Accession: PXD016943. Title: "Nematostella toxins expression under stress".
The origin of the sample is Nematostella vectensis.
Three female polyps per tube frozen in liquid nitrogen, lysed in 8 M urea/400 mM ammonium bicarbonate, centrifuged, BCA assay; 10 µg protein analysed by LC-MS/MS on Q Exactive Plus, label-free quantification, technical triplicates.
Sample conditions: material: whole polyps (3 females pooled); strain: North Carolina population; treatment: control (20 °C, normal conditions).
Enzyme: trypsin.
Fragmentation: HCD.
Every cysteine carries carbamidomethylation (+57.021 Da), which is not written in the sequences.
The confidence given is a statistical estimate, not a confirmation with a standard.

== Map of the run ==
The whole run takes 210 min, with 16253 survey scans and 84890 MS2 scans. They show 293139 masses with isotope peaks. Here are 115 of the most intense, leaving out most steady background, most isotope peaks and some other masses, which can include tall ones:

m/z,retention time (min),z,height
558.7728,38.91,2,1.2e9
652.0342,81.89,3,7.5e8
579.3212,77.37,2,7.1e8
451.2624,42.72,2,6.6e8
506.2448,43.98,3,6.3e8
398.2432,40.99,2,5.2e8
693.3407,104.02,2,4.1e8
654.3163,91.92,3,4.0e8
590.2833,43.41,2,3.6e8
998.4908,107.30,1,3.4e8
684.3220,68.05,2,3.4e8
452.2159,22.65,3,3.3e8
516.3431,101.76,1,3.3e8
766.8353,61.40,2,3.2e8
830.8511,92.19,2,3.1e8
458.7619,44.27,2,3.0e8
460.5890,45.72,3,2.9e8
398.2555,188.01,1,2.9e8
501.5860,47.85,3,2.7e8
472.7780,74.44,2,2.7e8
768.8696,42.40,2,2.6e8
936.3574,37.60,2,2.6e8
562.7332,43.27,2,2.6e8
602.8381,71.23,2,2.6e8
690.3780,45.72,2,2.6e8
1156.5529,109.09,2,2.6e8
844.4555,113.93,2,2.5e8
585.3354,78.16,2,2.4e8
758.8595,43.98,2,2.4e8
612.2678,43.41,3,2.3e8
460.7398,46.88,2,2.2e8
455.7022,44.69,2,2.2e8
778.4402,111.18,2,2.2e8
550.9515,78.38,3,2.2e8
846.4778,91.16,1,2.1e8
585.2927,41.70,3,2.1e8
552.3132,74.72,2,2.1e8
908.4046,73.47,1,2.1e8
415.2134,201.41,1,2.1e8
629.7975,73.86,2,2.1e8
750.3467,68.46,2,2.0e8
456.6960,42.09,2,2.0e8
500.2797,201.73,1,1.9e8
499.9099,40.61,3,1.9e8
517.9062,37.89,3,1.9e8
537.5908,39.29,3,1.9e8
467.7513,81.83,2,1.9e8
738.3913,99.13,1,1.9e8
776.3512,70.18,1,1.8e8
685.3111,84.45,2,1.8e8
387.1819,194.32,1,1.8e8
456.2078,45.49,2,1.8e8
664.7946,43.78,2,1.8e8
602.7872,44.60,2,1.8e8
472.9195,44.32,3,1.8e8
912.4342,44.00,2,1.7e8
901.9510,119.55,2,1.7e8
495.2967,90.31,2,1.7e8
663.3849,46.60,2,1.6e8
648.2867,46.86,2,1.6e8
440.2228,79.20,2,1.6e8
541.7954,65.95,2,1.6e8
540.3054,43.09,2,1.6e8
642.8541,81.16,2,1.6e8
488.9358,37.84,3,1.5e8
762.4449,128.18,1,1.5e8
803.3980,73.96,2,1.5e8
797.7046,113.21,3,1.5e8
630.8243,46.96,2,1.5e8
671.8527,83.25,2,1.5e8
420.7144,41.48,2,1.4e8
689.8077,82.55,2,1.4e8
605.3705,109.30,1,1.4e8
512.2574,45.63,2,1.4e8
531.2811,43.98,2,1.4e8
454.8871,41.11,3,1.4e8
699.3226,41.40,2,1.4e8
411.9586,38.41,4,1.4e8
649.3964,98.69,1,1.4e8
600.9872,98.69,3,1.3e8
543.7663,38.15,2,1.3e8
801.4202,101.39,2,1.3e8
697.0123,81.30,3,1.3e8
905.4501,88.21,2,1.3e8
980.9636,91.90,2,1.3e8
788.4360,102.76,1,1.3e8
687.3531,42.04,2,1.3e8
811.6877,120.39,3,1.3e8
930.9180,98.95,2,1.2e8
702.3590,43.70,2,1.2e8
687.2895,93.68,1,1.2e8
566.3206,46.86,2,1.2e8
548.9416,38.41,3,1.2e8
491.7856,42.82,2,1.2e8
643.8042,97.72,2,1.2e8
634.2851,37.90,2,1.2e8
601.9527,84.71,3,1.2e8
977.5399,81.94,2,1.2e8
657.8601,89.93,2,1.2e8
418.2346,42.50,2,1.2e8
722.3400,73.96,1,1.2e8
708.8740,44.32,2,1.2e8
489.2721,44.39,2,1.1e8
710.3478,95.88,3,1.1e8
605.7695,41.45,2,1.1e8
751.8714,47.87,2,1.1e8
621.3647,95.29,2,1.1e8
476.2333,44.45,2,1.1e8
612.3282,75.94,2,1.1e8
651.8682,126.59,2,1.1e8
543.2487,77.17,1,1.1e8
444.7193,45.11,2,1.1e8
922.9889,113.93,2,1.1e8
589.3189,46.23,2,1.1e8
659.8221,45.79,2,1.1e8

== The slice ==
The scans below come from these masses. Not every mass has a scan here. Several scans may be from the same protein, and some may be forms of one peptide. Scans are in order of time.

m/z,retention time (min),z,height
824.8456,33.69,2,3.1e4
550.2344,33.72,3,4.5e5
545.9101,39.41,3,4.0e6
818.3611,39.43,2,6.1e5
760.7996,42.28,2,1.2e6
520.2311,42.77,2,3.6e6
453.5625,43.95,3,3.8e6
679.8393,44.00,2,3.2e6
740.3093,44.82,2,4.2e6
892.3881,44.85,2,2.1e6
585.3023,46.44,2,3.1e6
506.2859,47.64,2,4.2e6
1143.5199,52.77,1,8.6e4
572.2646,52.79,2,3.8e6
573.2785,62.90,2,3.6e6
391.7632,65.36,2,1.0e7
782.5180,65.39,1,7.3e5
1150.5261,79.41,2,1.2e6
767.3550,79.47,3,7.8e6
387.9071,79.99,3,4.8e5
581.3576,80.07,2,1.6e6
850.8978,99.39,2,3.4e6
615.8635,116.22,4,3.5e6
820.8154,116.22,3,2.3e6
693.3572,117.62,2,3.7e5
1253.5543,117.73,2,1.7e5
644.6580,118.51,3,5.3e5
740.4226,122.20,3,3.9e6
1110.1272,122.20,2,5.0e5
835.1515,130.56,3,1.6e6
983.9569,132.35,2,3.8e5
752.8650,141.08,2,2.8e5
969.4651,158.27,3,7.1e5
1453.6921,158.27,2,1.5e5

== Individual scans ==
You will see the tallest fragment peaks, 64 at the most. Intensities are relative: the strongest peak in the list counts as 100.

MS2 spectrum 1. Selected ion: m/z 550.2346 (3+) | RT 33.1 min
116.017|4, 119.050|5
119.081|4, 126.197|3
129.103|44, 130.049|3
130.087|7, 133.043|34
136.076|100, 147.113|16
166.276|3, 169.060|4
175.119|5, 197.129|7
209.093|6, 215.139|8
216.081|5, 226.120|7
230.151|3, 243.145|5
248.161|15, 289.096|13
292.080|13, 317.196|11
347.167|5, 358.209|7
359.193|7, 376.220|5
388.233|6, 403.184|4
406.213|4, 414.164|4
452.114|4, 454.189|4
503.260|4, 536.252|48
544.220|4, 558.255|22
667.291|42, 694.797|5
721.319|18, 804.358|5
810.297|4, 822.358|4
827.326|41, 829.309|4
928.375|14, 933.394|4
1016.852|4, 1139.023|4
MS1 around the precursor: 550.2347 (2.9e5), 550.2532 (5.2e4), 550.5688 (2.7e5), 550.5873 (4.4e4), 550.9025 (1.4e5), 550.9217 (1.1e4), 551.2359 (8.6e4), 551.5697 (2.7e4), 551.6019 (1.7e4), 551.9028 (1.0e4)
Candidates:
1. NKEGEYTCMCQTK 99%
Fragment assignments:
129.103 y1-H2O
130.087 y1-NH3
133.043 Imm-C(cam)
136.076 Imm-Y
147.113 y1
226.120 b2-NH3
230.151 y2-H2O
243.145 b2
248.161 y2
289.096 internal CQ
292.080 internal CM
358.209 y3-H2O
359.193 y3-NH3
376.220 y3
414.164 y6++
452.114 internal CMC
536.252 y4
558.255 b5
667.291 y5
721.319 b6
804.358 b7-H2O
810.297 y6-NH3
822.358 b7
827.326 y6
928.375 y7

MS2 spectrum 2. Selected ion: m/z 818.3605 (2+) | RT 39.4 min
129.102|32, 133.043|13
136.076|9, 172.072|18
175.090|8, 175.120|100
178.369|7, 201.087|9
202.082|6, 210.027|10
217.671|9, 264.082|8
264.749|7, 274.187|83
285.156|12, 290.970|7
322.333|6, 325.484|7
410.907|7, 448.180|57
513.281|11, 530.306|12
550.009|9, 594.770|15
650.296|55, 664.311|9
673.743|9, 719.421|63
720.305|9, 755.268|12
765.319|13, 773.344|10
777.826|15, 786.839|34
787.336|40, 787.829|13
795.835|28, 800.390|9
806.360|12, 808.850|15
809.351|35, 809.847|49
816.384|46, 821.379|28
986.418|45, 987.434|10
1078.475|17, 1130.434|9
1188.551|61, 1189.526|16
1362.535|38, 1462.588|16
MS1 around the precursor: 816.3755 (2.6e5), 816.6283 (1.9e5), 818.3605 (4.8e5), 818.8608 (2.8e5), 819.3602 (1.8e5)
Candidates:
1. CMRPPQTDCSEVR 90%
Fragment assignments:
133.043 a1
175.120 y1
264.082 a2
274.187 y2
448.180 b3
594.770 y10++
650.296 y5
664.311 y11-NH3++
765.319 y6
809.351 parent-H2O++
809.847 parent-NH3++
986.418 b8
1362.535 b11

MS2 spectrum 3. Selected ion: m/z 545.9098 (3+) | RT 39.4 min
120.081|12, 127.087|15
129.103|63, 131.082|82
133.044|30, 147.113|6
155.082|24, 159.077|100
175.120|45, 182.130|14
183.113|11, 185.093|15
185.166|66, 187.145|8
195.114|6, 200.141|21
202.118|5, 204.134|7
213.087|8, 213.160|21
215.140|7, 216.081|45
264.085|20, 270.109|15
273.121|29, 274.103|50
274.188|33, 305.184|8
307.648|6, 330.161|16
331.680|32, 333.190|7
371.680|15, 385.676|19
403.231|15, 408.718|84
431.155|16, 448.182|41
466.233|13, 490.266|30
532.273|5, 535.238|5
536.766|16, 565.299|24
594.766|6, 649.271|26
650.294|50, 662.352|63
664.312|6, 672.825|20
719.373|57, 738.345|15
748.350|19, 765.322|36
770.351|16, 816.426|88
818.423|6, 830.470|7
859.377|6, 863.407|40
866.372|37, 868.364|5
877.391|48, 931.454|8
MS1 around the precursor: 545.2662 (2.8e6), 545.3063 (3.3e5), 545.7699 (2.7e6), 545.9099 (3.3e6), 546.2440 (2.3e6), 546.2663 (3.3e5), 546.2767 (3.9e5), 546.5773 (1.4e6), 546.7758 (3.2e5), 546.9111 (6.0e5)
The same neutral mass as scan 2, at another charge and at about the same time. Recurring here: scan 2's b3, y1, y2, y5, y6 and y10++.
Candidates:
1. CMRPPQTDCSEVR 99%
Fragment assignments:
133.044 a1
175.120 y1
202.118 y3++
216.081 b3-NH3++
264.085 a2
273.121 b4++
274.188 y2
385.676 b6++
403.231 y3
431.155 b3-NH3
448.182 b3
490.266 y4
594.766 y10++
650.294 y5
664.312 y11-NH3++
672.825 y11++
738.345 y12++
765.322 y6
770.351 b6
866.372 y7

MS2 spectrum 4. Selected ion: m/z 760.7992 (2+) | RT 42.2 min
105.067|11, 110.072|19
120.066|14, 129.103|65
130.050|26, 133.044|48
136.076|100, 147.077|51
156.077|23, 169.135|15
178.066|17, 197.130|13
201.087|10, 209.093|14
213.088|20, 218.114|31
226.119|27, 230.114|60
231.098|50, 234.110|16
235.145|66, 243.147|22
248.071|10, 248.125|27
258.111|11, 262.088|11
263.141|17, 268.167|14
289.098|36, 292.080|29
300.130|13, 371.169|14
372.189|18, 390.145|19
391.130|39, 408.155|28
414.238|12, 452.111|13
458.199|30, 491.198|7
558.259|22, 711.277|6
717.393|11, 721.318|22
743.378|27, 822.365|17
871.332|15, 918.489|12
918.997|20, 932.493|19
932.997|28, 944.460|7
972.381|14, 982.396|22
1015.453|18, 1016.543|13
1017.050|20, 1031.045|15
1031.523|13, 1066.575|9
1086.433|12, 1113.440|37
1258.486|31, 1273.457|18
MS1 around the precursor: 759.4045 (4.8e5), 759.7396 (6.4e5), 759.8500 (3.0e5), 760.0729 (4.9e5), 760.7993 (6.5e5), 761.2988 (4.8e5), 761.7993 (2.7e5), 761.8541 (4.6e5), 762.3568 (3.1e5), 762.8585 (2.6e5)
Relative to scan 1, the neutral mass is about 128.10 Da lighter. Recurring here: that scan's b2, b5, b6 and b7. Shifted by that mass: scan 1's y2 to 120.066 (y1 here), y3 to 248.125 (y2 here), y4 to 408.155 (y3 here).
Candidates:
1. NKEGEYTCMCQT 99%
Fragment assignments:
120.066 y1
133.044 Imm-C(cam)
136.076 Imm-Y
226.119 b2-NH3
230.114 y2-H2O
231.098 y2-NH3
243.147 b2
248.125 y2
372.189 b3
390.145 y3-H2O
391.130 y3-NH3
408.155 y3
452.111 internal CMC
558.259 b5
721.318 b6
822.365 b7
982.396 b8
1113.440 b9
1273.457 b10

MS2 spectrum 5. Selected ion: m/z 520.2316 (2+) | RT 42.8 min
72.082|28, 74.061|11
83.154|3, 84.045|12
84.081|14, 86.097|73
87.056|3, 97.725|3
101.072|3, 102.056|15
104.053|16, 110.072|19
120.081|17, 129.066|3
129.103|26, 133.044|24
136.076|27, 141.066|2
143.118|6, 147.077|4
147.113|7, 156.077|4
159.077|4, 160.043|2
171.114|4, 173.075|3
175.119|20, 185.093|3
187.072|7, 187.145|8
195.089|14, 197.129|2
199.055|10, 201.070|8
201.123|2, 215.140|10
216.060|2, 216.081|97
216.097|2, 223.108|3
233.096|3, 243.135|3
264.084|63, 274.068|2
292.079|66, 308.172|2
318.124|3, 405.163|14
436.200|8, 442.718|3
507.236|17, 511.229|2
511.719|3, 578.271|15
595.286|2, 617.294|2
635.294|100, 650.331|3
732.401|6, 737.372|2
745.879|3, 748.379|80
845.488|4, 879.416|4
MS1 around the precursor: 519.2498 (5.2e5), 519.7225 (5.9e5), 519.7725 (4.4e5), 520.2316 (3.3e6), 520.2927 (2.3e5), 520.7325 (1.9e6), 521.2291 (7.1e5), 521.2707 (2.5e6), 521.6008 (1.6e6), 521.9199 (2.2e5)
Candidates:
1. CMLGAATCR 99%
Fragment assignments:
74.061 Imm-T
86.097 Imm-L/I
101.072 internal GA-CO
104.053 Imm-M
129.066 internal GA
133.044 a1
143.118 internal LG-CO
171.114 internal LG
175.119 y1
264.084 a2
274.068 b2-H2O
292.079 b2
318.124 y2-NH3
405.163 b3
436.200 y3
507.236 y4
511.229 parent-H2O++
511.719 parent-NH3++
578.271 y5
635.294 y6
748.379 y7
879.416 y8

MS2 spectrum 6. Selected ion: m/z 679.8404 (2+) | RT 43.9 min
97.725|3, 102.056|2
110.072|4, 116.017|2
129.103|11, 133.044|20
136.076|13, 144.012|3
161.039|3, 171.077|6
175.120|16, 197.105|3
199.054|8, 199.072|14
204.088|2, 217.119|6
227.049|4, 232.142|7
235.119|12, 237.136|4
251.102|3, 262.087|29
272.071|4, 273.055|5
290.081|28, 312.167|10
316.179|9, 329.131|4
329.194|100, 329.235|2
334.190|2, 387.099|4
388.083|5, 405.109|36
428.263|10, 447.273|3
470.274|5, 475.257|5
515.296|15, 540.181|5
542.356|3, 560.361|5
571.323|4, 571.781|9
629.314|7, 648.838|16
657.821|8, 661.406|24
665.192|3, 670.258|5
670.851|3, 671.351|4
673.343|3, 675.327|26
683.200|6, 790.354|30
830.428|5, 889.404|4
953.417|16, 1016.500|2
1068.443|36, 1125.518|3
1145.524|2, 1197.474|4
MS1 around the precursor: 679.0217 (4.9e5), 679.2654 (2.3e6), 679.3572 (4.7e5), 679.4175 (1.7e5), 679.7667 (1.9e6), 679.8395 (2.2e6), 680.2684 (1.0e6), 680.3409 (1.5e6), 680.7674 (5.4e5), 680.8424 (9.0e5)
Candidates:
1. GREWCVTPRPT 90%
Fragment assignments:
102.056 y1-H2O
133.044 Imm-C(cam)
197.105 b2-NH3
217.119 y2
470.274 y4
571.323 y5
571.781 b9++
830.428 y7
889.404 b7
1016.500 y8

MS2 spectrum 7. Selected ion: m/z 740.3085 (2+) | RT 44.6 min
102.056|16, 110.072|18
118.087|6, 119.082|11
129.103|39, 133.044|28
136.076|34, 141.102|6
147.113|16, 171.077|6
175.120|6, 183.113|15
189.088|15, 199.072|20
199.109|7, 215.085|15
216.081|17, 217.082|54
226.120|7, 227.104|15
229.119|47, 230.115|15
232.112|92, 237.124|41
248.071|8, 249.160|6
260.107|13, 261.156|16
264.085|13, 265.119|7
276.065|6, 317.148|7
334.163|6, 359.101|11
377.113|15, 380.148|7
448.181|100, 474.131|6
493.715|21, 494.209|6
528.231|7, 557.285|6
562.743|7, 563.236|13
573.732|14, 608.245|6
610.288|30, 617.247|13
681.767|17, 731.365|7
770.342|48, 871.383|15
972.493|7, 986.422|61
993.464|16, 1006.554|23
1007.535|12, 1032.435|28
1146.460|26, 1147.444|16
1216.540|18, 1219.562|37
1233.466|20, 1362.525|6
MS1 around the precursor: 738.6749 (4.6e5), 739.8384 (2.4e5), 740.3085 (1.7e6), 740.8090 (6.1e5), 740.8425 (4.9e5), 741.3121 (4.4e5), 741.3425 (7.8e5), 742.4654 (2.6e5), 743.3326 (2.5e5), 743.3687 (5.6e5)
Against scan 2, this peptide measures about 156.10 Da lighter. The peaks in common include that scan's b3, b8 and b11. Moved by the same mass: that scan's y2 to 118.087 (y1 here).
Candidates:
1. CMRPPQTDCSEV 99%
Fragment assignments:
102.056 Imm-E
118.087 y1
133.044 a1
229.119 y2-H2O
264.085 a2
334.163 y3
359.101 internal TDC-H2O
377.113 internal TDC
448.181 b3
493.715 b8++
573.732 b9++
608.245 b10-H2O++
617.247 b10++
681.767 b11++
770.342 b6
871.383 b7
986.422 b8
1032.435 y9
1146.460 b9
1362.525 b11

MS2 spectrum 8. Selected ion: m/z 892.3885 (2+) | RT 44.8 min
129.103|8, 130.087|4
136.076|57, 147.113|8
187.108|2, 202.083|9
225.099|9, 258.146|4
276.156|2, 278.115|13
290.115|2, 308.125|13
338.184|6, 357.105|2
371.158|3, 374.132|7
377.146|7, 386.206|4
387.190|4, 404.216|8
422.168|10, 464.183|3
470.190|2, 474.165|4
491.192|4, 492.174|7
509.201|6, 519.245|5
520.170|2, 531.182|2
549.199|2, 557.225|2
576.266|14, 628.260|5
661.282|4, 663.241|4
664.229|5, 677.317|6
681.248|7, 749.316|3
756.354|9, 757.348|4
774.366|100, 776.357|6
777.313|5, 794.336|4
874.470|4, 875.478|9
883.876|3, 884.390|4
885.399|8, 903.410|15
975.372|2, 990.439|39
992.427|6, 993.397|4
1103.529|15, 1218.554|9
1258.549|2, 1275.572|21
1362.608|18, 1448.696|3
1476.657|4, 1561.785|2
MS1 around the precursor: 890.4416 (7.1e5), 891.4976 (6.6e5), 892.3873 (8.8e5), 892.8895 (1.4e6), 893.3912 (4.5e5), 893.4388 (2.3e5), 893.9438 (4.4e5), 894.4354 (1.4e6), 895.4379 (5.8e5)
Candidates:
1. SGYNSGDLSEPTGDQEK 99%
Fragment assignments:
129.103 y1-H2O
130.087 y1-NH3
136.076 Imm-Y
147.113 y1
202.083 internal NS
258.146 y2-H2O
276.156 y2
278.115 internal YN
290.115 b3-H2O
308.125 b3
371.158 internal PTGD
374.132 internal NSGD
386.206 y3-H2O
387.190 y3-NH3
404.216 y3
422.168 b4
491.192 b5-H2O
492.174 b5-NH3
509.201 b5
519.245 y4
549.199 b6-NH3
576.266 y5
628.260 internal PTGDQE
663.241 b7-H2O
664.229 b7-NH3
677.317 y6
681.248 b7
756.354 y7-H2O
757.348 y7-NH3
774.366 y7
777.313 b8-NH3
794.336 b8
883.876 parent-NH3++
885.399 y8-H2O
903.410 y8
990.439 y9
1103.529 y10
1218.554 y11
1258.549 y12-NH3
1275.572 y12
1362.608 y13
1476.657 y14

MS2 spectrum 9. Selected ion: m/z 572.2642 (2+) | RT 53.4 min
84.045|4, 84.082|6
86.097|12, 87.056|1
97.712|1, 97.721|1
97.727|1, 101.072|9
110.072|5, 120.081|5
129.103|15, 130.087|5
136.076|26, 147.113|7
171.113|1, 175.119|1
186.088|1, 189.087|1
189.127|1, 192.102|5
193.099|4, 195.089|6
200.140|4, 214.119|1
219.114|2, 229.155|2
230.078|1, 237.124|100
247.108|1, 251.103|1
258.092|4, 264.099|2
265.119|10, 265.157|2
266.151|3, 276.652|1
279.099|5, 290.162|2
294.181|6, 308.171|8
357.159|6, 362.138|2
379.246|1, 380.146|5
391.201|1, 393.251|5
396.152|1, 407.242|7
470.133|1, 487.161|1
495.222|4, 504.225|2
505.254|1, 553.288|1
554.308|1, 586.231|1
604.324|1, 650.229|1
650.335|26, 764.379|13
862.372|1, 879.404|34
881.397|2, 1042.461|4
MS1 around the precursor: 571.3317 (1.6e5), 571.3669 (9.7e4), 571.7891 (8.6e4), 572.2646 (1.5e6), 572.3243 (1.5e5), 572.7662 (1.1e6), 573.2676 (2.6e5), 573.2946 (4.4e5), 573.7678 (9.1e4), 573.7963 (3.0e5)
Candidates:
1. TYDNPCVFK 99%
Fragment assignments:
84.082 Imm-K-NH3
87.056 Imm-N
120.081 Imm-F
129.103 y1-H2O
130.087 y1-NH3
136.076 Imm-Y
147.113 y1
230.078 internal DN
237.124 a2
247.108 b2-H2O
251.103 internal YD-CO
258.092 internal PC
265.119 b2
279.099 internal YD
294.181 y2
357.159 internal PCV
362.138 b3-H2O
380.146 b3
393.251 y3
487.161 internal DNPC
504.225 internal PCVF
553.288 y4
650.335 y5
764.379 y6
862.372 y7-NH3
879.404 y7
1042.461 y8

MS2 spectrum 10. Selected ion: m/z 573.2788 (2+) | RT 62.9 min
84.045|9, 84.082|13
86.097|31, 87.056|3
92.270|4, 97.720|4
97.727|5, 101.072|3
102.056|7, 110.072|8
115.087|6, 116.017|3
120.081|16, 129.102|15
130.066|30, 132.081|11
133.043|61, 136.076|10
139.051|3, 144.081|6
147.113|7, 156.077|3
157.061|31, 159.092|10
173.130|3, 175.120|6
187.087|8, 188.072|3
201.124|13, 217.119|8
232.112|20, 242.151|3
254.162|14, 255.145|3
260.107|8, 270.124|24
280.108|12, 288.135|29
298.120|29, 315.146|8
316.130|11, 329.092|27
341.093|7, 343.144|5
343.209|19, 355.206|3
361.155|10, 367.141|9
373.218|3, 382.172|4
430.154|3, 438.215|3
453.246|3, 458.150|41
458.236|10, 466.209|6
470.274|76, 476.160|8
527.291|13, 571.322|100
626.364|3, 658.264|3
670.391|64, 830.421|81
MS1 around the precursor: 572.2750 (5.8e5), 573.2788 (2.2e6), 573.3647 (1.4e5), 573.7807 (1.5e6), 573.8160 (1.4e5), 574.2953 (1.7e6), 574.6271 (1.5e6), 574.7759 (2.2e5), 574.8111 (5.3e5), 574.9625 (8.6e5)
Against scan 6, the neutral mass is about 213.12 Da lighter. Recurring here: scan 6's y2, y4, y5 and y7.
Candidates:
1. EWCVTPRPT 99%
Fragment assignments:
84.045 Imm-E-H2O
102.056 a1
133.043 Imm-C(cam)
159.092 Imm-W
173.130 internal VT-CO
201.124 internal VT
217.119 y2
232.112 internal CV-CO
254.162 internal PR
260.107 internal CV
288.135 a2
298.120 b2-H2O
316.130 b2
343.144 internal CVT-H2O
355.206 y3-H2O
361.155 internal CVT
373.218 y3
453.246 y4-NH3
458.150 b3-H2O
470.274 y4
476.160 b3
571.322 y5
658.264 b5-H2O
670.391 y6
830.421 y7

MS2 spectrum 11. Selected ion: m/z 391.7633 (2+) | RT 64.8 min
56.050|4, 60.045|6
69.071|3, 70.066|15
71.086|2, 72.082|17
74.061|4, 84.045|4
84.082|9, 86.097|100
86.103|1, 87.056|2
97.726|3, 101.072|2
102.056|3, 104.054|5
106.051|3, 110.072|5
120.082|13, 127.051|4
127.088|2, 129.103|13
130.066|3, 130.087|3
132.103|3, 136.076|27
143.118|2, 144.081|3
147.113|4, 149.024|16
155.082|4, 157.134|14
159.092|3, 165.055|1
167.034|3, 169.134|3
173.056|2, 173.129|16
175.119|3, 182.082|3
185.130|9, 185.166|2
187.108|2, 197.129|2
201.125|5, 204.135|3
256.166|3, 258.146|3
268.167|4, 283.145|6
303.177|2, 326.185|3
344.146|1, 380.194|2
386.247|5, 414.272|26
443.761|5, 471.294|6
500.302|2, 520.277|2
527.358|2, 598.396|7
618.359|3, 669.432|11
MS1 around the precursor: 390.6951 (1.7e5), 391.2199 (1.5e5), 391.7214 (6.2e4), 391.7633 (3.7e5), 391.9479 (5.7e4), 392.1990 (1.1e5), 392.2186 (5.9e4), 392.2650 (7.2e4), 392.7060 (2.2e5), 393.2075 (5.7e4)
Candidates:
1. IAAIPGIK 98%
Fragment assignments:
70.066 Imm-P
84.082 Imm-K-NH3
86.097 Imm-L/I
127.088 internal PG-CO
129.103 y1-H2O
130.087 y1-NH3
147.113 y1
155.082 internal PG
157.134 a2
185.130 b2
256.166 b3
268.167 internal IPG
414.272 y4
527.358 y5
598.396 y6
669.432 y7

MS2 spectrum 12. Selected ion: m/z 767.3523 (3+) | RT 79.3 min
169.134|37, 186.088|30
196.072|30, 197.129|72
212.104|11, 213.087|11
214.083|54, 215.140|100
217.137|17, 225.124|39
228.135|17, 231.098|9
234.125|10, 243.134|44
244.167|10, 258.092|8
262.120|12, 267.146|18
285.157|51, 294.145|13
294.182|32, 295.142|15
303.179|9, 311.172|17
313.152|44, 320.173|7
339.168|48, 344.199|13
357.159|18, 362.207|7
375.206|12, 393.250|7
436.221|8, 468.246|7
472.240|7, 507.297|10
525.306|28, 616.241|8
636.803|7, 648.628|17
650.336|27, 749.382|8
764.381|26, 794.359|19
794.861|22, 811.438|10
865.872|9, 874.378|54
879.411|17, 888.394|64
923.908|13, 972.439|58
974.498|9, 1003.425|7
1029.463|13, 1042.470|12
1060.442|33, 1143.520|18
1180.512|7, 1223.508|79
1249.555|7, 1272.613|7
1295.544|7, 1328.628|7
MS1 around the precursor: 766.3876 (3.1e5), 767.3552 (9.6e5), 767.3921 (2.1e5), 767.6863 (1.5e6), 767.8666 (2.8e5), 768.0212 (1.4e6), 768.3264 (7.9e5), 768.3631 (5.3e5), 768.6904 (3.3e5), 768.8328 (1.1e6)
Against scan 9, the neutral mass is about 1156.52 Da heavier. Shared peaks include that scan's y2, y3, y5, y6, y7 and y8.
Candidates:
1. ELNPVCGSDGKTYDNPCVFK 99%
Fragment assignments:
197.129 y3++
212.104 internal NP
215.140 a2
225.124 b2-H2O
228.135 internal LN
243.134 b2
258.092 internal PC
294.182 y2
311.172 internal NPV
339.168 b3-H2O
357.159 internal PVC
393.250 y3
436.221 b4-H2O
616.241 internal PVCGSD
648.628 y17+++
650.336 y5
764.381 y6
794.359 y14++
794.861 y14++ 13C
865.872 b16-NH3++
874.378 b16++
879.411 y7
923.908 y16++
972.439 y17++
1029.463 y18++
1042.470 y8
1143.520 y9
1328.628 y11

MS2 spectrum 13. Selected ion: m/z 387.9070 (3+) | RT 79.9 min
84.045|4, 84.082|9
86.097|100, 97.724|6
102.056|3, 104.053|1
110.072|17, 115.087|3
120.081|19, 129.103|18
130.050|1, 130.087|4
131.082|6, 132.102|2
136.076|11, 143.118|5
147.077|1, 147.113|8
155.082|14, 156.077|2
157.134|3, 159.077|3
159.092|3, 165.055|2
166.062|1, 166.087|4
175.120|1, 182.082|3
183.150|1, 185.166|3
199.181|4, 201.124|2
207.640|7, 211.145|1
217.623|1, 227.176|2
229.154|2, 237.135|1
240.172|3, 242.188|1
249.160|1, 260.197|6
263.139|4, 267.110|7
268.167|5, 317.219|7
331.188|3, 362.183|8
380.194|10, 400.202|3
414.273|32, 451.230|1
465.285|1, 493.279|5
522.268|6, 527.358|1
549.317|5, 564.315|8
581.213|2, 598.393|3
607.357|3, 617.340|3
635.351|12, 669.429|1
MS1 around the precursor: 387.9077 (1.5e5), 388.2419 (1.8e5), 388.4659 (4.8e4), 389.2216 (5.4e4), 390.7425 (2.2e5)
Compared with scan 11, the neutral mass is about 379.19 Da heavier. Recurring here: that scan's y1, y4, y5, y6 and y7. Moved by the same mass: that scan's b2 to 564.315 (b5 here), b3 to 635.351 (b6 here).
Candidates:
1. HELIAAIPGIK 99%
Fragment assignments:
84.045 Imm-E-H2O
84.082 Imm-K-NH3
86.097 Imm-L/I
102.056 Imm-E
110.072 Imm-H
129.103 y1-H2O
130.087 y1-NH3
147.113 y1
155.082 internal PG
183.150 internal IP-CO
199.181 internal LI-CO
207.640 y4++
211.145 internal IP
227.176 internal LI
242.188 y2-H2O
260.197 y2
267.110 b2
268.167 internal IPG
317.219 y3
362.183 b3-H2O
380.194 b3
414.273 y4
465.285 a4
493.279 b4
527.358 y5
564.315 b5
598.393 y6
607.357 a6
617.340 b6-H2O
635.351 b6
669.429 y7

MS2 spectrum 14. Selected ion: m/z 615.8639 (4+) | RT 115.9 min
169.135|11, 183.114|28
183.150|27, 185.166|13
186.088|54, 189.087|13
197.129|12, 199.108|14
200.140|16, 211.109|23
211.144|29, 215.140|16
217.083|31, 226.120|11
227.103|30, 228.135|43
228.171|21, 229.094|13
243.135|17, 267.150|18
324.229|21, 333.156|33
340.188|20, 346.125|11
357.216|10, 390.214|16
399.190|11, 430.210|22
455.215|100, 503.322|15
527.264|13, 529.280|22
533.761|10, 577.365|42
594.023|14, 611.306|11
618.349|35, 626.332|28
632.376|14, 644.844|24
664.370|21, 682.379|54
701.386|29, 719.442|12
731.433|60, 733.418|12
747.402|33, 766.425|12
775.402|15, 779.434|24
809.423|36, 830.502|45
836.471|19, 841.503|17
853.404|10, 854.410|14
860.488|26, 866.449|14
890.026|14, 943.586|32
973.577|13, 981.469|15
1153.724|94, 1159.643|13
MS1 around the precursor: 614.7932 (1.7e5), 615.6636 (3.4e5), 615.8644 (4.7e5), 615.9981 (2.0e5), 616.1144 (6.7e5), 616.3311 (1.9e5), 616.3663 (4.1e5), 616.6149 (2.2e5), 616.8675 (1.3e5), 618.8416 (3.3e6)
Candidates:
1. VKPELDPPFGQVPLLVIDDKIK 90%
Fragment assignments:
211.144 b2-NH3
228.171 b2
324.229 internal PLL
333.156 internal FGQ
340.188 internal PEL
357.216 y6-H2O++
430.210 internal PFGQ
455.215 internal PELD
503.322 y4
527.264 internal PPFGQ
529.280 internal PFGQV
577.365 y10++
618.349 y5
626.332 internal PPFGQV
664.370 b6-H2O
682.379 b6
719.442 y13++
731.433 y6
779.434 b7
830.502 y7
841.503 y15++
890.026 y16++
943.586 y8
1153.724 y10

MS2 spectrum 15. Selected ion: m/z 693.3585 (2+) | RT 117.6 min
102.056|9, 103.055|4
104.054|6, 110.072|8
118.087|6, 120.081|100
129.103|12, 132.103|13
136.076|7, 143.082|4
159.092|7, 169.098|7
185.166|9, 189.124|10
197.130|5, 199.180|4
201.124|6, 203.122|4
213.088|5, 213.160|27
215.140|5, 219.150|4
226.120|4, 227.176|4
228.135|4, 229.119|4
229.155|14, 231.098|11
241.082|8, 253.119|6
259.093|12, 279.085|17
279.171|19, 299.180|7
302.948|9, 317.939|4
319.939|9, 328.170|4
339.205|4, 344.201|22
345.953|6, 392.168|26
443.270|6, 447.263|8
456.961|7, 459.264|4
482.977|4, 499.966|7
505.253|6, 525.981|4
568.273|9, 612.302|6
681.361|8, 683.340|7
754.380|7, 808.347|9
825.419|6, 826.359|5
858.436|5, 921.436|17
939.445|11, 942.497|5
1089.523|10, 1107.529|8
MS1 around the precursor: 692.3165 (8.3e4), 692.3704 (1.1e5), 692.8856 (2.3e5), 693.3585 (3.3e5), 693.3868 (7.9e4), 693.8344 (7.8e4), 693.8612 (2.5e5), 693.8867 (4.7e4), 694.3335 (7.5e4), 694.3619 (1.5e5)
Candidates:
1. EELDTTHIPAFL 80%
Fragment assignments:
102.056 a1
110.072 Imm-H
120.081 Imm-F
132.103 y1
169.098 internal PA
201.124 internal LD-CO
229.119 internal LD
231.098 a2
241.082 b2-H2O
259.093 b2
279.171 y2
447.263 y4
808.347 b7-H2O
826.359 b7
921.436 b8-H2O
939.445 b8
1089.523 b10-H2O
1107.529 b10

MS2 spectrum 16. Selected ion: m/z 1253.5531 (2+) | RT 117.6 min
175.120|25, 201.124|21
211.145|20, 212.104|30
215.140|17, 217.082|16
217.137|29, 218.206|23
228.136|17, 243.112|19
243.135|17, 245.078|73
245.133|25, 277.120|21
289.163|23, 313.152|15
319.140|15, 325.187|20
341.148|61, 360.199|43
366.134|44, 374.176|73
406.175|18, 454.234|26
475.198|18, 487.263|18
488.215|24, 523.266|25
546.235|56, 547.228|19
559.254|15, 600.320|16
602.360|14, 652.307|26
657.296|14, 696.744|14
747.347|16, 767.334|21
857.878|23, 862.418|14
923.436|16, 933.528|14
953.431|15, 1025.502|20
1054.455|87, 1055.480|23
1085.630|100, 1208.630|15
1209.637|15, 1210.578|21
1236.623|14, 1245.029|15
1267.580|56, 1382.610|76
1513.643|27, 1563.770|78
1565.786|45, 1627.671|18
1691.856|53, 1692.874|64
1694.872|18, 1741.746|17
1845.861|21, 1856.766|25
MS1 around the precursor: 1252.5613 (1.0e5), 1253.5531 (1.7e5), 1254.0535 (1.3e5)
Candidates:
1. LMELYDNNMDGGVTWDEYANR 90%
Fragment assignments:
175.120 y1
217.137 a2
245.133 b2
289.163 y2
360.199 y3
374.176 b3
487.263 b4
523.266 y4
652.307 y5
747.347 b6-H2O
767.334 y6
1054.455 y8
1245.029 parent-NH3++
1267.580 y11
1382.610 y12
1513.643 y13
1627.671 y14
1741.746 y15
1856.766 y16

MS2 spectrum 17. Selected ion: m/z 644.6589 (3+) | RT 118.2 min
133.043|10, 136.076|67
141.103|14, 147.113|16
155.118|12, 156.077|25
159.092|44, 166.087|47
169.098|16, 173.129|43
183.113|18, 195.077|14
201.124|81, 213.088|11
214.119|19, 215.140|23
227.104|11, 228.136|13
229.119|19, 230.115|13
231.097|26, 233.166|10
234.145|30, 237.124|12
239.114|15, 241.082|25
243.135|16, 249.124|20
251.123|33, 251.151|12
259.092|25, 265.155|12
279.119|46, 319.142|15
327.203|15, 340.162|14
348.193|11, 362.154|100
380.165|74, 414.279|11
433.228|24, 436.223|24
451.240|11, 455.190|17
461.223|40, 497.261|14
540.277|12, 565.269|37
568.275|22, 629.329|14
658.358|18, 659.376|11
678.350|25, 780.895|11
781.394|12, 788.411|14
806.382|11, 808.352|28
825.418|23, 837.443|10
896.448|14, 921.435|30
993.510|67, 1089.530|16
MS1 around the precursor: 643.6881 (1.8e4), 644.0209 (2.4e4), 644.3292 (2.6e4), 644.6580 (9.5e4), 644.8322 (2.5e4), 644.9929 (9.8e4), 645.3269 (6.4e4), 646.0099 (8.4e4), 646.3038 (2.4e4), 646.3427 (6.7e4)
Candidates:
1. EELDTTHIPAFLEAMSK 99%
Fragment assignments:
147.113 y1
231.097 a2
234.145 y2
241.082 b2-H2O
259.092 b2
340.162 internal TTH
436.223 y4
455.190 internal DTTH
461.223 b8-H2O++
497.261 y9++
565.269 y5
629.329 internal PAFLEA
678.350 y6
780.895 y14++
781.394 y14++ 13C
808.352 b7-H2O
825.418 y7
837.443 y15++
896.448 y8
921.435 b8-H2O
993.510 y9
1089.530 b10-H2O

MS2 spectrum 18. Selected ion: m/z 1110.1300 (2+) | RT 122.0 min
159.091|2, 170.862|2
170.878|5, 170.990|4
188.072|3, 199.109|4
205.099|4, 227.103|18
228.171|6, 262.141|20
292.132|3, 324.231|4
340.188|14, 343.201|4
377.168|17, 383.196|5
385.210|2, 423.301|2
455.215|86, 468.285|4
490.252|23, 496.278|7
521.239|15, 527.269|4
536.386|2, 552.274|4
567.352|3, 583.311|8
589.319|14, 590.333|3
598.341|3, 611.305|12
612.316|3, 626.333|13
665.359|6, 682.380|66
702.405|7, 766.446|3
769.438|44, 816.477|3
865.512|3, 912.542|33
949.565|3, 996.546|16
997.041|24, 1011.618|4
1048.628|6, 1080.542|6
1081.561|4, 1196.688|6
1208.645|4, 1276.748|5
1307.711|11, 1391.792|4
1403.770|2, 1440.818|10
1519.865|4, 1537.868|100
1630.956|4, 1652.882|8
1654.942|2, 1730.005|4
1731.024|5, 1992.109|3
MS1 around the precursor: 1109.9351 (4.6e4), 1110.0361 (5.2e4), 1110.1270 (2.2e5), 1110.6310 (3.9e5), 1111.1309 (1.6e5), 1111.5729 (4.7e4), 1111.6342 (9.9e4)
Against scan 14, this peptide measures about 241.18 Da lighter. Recurring here: that scan's b2 and b6. Shifted by that mass: that scan's y4 to 262.141 (y2 here), y5 to 377.168 (y3 here), y6 to 490.252 (y4 here), y7 to 589.319 (y5 here), y8 to 702.405 (y6 here).
Candidates:
1. VKPELDPPFGQVPLLVIDDK 99%
Fragment assignments:
199.109 internal PE-CO
205.099 internal FG
227.103 internal PE
228.171 b2
262.141 y2
324.231 internal PLL
340.188 internal PEL
377.168 y3
423.301 internal VPLL
455.215 internal PELD
468.285 internal KPEL
490.252 y4
536.386 internal PLLVI
567.352 b5
589.319 y5
590.333 y11-NH3++
626.333 internal PPFGQV
665.359 b6-NH3
682.380 b6
702.405 y6
769.438 y14++
865.512 b16++
912.542 y8
996.546 y18++
997.041 y18++ 13C
1011.618 y9
1196.688 y11
1208.645 b11
1307.711 b12
1440.818 y13
1519.865 y14-H2O
1537.868 y14
1652.882 y15
1730.005 b16

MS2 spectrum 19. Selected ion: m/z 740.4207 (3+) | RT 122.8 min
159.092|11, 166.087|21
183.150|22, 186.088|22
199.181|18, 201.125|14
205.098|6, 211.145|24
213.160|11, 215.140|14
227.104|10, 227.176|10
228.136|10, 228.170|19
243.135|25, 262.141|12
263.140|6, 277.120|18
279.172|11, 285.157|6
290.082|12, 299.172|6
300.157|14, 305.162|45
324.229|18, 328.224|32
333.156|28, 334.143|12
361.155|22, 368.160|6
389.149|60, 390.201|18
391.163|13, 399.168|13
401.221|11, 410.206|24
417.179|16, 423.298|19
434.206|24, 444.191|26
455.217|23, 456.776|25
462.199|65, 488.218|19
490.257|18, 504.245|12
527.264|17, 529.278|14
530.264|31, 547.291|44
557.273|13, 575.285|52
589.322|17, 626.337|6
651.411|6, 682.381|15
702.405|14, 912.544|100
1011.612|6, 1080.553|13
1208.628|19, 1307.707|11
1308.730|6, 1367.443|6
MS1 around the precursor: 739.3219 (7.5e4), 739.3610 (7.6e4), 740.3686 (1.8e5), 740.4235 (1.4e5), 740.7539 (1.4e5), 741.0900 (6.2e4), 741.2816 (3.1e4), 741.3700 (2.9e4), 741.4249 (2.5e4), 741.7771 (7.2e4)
The same neutral mass as scan 18, in a different charge state. Recurring here: that scan's b11, b12, y2, y4, y5, y6, y8 and y9.
Candidates:
1. VKPELDPPFGQVPLLVIDDK 90%
Fragment assignments:
211.145 b2-NH3
228.170 b2
262.141 y2
285.157 internal GQV
324.229 internal PLL
333.156 internal FGQ
423.298 internal VPLL
455.217 internal PELD
456.776 y8++
490.257 y4
527.264 internal PPFGQ
529.278 internal PFGQV
589.322 y5
651.411 internal PLLVID
682.381 b6
702.405 y6
912.544 y8
1011.612 y9
1208.628 b11
1307.707 b12

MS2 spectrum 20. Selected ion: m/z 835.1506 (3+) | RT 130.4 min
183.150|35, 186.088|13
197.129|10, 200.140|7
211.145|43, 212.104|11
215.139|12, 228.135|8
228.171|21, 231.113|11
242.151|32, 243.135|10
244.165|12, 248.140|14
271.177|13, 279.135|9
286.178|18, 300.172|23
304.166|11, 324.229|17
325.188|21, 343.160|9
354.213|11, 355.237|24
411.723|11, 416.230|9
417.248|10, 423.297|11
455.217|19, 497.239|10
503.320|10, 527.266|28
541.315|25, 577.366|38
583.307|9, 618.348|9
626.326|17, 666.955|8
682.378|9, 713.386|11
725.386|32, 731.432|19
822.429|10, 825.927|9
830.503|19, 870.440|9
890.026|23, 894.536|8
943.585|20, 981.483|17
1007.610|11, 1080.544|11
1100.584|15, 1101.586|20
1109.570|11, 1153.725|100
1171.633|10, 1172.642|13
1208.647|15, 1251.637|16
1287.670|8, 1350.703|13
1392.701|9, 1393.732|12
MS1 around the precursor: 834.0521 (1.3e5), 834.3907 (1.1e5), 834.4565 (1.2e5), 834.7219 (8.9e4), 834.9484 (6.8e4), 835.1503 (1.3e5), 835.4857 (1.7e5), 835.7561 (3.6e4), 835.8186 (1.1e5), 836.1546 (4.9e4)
Candidates: none found

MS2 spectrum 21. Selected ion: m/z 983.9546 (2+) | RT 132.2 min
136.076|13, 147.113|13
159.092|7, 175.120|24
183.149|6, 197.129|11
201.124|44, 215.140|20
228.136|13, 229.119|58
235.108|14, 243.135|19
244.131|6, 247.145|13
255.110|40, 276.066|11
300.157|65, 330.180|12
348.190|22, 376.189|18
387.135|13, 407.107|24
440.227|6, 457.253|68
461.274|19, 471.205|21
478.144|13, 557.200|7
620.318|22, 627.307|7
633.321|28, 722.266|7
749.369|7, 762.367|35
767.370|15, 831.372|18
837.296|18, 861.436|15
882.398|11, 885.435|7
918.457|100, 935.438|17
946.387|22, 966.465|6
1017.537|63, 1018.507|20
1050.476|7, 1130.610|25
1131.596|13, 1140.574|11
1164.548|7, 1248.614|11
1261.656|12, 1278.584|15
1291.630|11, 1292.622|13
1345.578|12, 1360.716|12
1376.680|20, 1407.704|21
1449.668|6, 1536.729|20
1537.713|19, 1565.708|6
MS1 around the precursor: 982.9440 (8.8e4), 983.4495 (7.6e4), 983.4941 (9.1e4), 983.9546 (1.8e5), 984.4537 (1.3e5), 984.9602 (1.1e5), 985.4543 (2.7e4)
Candidates:
1. DIAMCDMIVGVEGDLNSK 99%
Fragment assignments:
147.113 y1
201.124 a2
228.136 internal LN
229.119 b2
276.066 internal CD
300.157 b3
330.180 y3-H2O
348.190 y3
407.107 internal MCD
461.274 y4
478.144 internal AMCD
633.321 y6
762.367 y7
837.296 b7
861.436 y8
918.457 y9
1130.610 y11
1261.656 y12
1376.680 y13

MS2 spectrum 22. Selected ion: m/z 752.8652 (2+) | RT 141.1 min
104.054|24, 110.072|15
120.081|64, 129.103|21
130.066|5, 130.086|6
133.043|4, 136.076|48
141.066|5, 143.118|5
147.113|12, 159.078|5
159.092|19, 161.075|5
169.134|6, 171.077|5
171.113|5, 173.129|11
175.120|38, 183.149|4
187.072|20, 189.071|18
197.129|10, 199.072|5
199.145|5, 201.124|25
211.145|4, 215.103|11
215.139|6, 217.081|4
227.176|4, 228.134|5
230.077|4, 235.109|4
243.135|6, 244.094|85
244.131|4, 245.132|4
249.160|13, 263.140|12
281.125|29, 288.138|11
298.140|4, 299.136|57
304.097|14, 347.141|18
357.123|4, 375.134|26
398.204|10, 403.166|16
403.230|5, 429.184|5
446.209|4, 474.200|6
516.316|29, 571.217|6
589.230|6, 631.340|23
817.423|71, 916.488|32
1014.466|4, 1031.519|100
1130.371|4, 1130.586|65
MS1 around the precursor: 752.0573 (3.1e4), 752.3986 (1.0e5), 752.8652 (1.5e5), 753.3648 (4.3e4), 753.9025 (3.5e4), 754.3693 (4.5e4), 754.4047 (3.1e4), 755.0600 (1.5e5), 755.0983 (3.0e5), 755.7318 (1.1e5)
Candidates:
1. ADGMVDVWDLLDR 99%
Fragment assignments:
104.054 Imm-M
159.078 a2
159.092 Imm-W
161.075 internal GM-CO
175.120 y1
187.072 b2
189.071 internal GM
215.103 internal VD
227.176 internal LL
244.094 b3
288.138 internal GMV
304.097 internal DGM
347.141 a4
357.123 b4-H2O
375.134 b4
403.166 internal DGMV
403.230 y3
446.209 a5
474.200 b5
516.316 y4
571.217 b6-H2O
589.230 b6
631.340 y5
817.423 y6
916.488 y7
1031.519 y8
1130.586 y9

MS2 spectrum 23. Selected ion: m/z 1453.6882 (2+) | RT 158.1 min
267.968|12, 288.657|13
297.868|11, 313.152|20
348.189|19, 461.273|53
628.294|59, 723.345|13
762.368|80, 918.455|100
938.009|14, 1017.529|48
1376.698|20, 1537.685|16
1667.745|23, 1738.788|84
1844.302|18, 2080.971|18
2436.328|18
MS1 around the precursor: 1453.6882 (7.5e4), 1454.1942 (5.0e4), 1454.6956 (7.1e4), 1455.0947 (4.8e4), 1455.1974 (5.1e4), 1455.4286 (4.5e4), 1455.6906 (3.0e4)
Relative to scan 21, the neutral mass is about 939.47 Da heavier. Shared peaks include that scan's y3, y4, y7 and y9.
Candidates:
1. EGGLAPTNSLDIAMCDMIVGVEGDLNSK 90%
Fragment assignments:
313.152 internal PTN
348.189 y3
461.273 y4
628.294 internal PTNSLD
762.368 y7
918.455 y9
1017.529 y10
1667.745 y15
1738.788 y16

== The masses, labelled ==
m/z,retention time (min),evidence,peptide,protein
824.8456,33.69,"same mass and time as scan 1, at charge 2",NKEGEYTCMCQTK,Kazal-like domain-containing protein (A7S1Y8)
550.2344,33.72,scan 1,NKEGEYTCMCQTK,Kazal-like domain-containing protein (A7S1Y8)
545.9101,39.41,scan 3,CMRPPQTDCSEVR,Kazal-like domain-containing protein (A7S1Y8)
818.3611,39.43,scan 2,CMRPPQTDCSEVR,Kazal-like domain-containing protein (A7S1Y8)
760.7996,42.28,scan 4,NKEGEYTCMCQT,Kazal-like domain-containing protein (A7S1Y8)
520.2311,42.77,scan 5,CMLGAATCR,Kazal-like domain-containing protein (A7S1Y8)
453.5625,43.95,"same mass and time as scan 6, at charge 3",GREWCVTPRPT,Kazal-like domain-containing protein (A7S1Y8)
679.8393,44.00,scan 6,GREWCVTPRPT,Kazal-like domain-containing protein (A7S1Y8)
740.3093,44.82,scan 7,CMRPPQTDCSEV,Kazal-like domain-containing protein (A7S1Y8)
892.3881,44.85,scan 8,SGYNSGDLSEPTGDQEK,Reticulocalbin-3 (A7SYN5)
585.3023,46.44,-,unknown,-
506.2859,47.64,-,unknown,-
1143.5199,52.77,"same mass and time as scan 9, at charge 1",TYDNPCVFK,Kazal-like domain-containing protein (A7S1Y8)
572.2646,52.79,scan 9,TYDNPCVFK,Kazal-like domain-containing protein (A7S1Y8)
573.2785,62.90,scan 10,EWCVTPRPT,Kazal-like domain-containing protein (A7S1Y8)
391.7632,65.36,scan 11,IAAIPGIK,Glutathione transferase (A7SCI4)
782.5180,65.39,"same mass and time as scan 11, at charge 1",IAAIPGIK,Glutathione transferase (A7SCI4)
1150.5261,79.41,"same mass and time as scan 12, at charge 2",ELNPVCGSDGKTYDNPCVFK,Kazal-like domain-containing protein (A7S1Y8)
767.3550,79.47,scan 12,ELNPVCGSDGKTYDNPCVFK,Kazal-like domain-containing protein (A7S1Y8)
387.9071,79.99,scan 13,HELIAAIPGIK,Glutathione transferase (A7SCI4)
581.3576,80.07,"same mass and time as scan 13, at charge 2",HELIAAIPGIK,Glutathione transferase (A7SCI4)
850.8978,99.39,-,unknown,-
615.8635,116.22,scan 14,VKPELDPPFGQVPLLVIDDKIK,Glutathione transferase (A7SCI4)
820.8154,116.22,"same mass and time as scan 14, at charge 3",VKPELDPPFGQVPLLVIDDKIK,Glutathione transferase (A7SCI4)
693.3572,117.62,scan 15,EELDTTHIPAFL (uncertain),"Glutathione transferase (A7SCI4), if the peptide is right"
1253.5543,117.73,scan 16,LMELYDNNMDGGVTWDEYANR,Reticulocalbin-3 (A7SYN5)
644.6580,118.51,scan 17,EELDTTHIPAFLEAMSK,Glutathione transferase (A7SCI4)
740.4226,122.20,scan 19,VKPELDPPFGQVPLLVIDDK,Glutathione transferase (A7SCI4)
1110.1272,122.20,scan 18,VKPELDPPFGQVPLLVIDDK,Glutathione transferase (A7SCI4)
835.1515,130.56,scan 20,unknown,-
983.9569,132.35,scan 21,DIAMCDMIVGVEGDLNSK,Glutathione transferase (A7SCI4)
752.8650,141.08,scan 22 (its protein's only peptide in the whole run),ADGMVDVWDLLDR,WD repeat-containing protein 63 (A7T2S2) (rests on one peptide)
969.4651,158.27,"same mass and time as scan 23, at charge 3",EGGLAPTNSLDIAMCDMIVGVEGDLNSK,Glutathione transferase (A7SCI4)
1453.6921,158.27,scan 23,EGGLAPTNSLDIAMCDMIVGVEGDLNSK,Glutathione transferase (A7SCI4)

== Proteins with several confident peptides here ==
- Scans 1, 2, 3, 4, 5, 6, 7, 9, 10 and 12: 9 peptides of Kazal-like domain-containing protein (NEMVEDRAFT_v1g205537, A7S1Y8). These scans cover residues 102-110, 187-206, 351-363, 402-412 and 480-492 of its 541 residues.
- Scans 8 and 16: 2 peptides of Reticulocalbin-3 (NEMVEDRAFT_v1g248118, A7SYN5). These scans cover residues 164-201 of its 403 residues.
- Scans 11, 13, 14, 17, 18, 19, 21 and 23: 7 peptides of Glutathione transferase (NEMVEDRAFT_v1g113255, A7SCI4). These scans cover residues 43-64, 78-105, 124-140 and 184-194 of its 205 residues. Scan 15 may belong here too.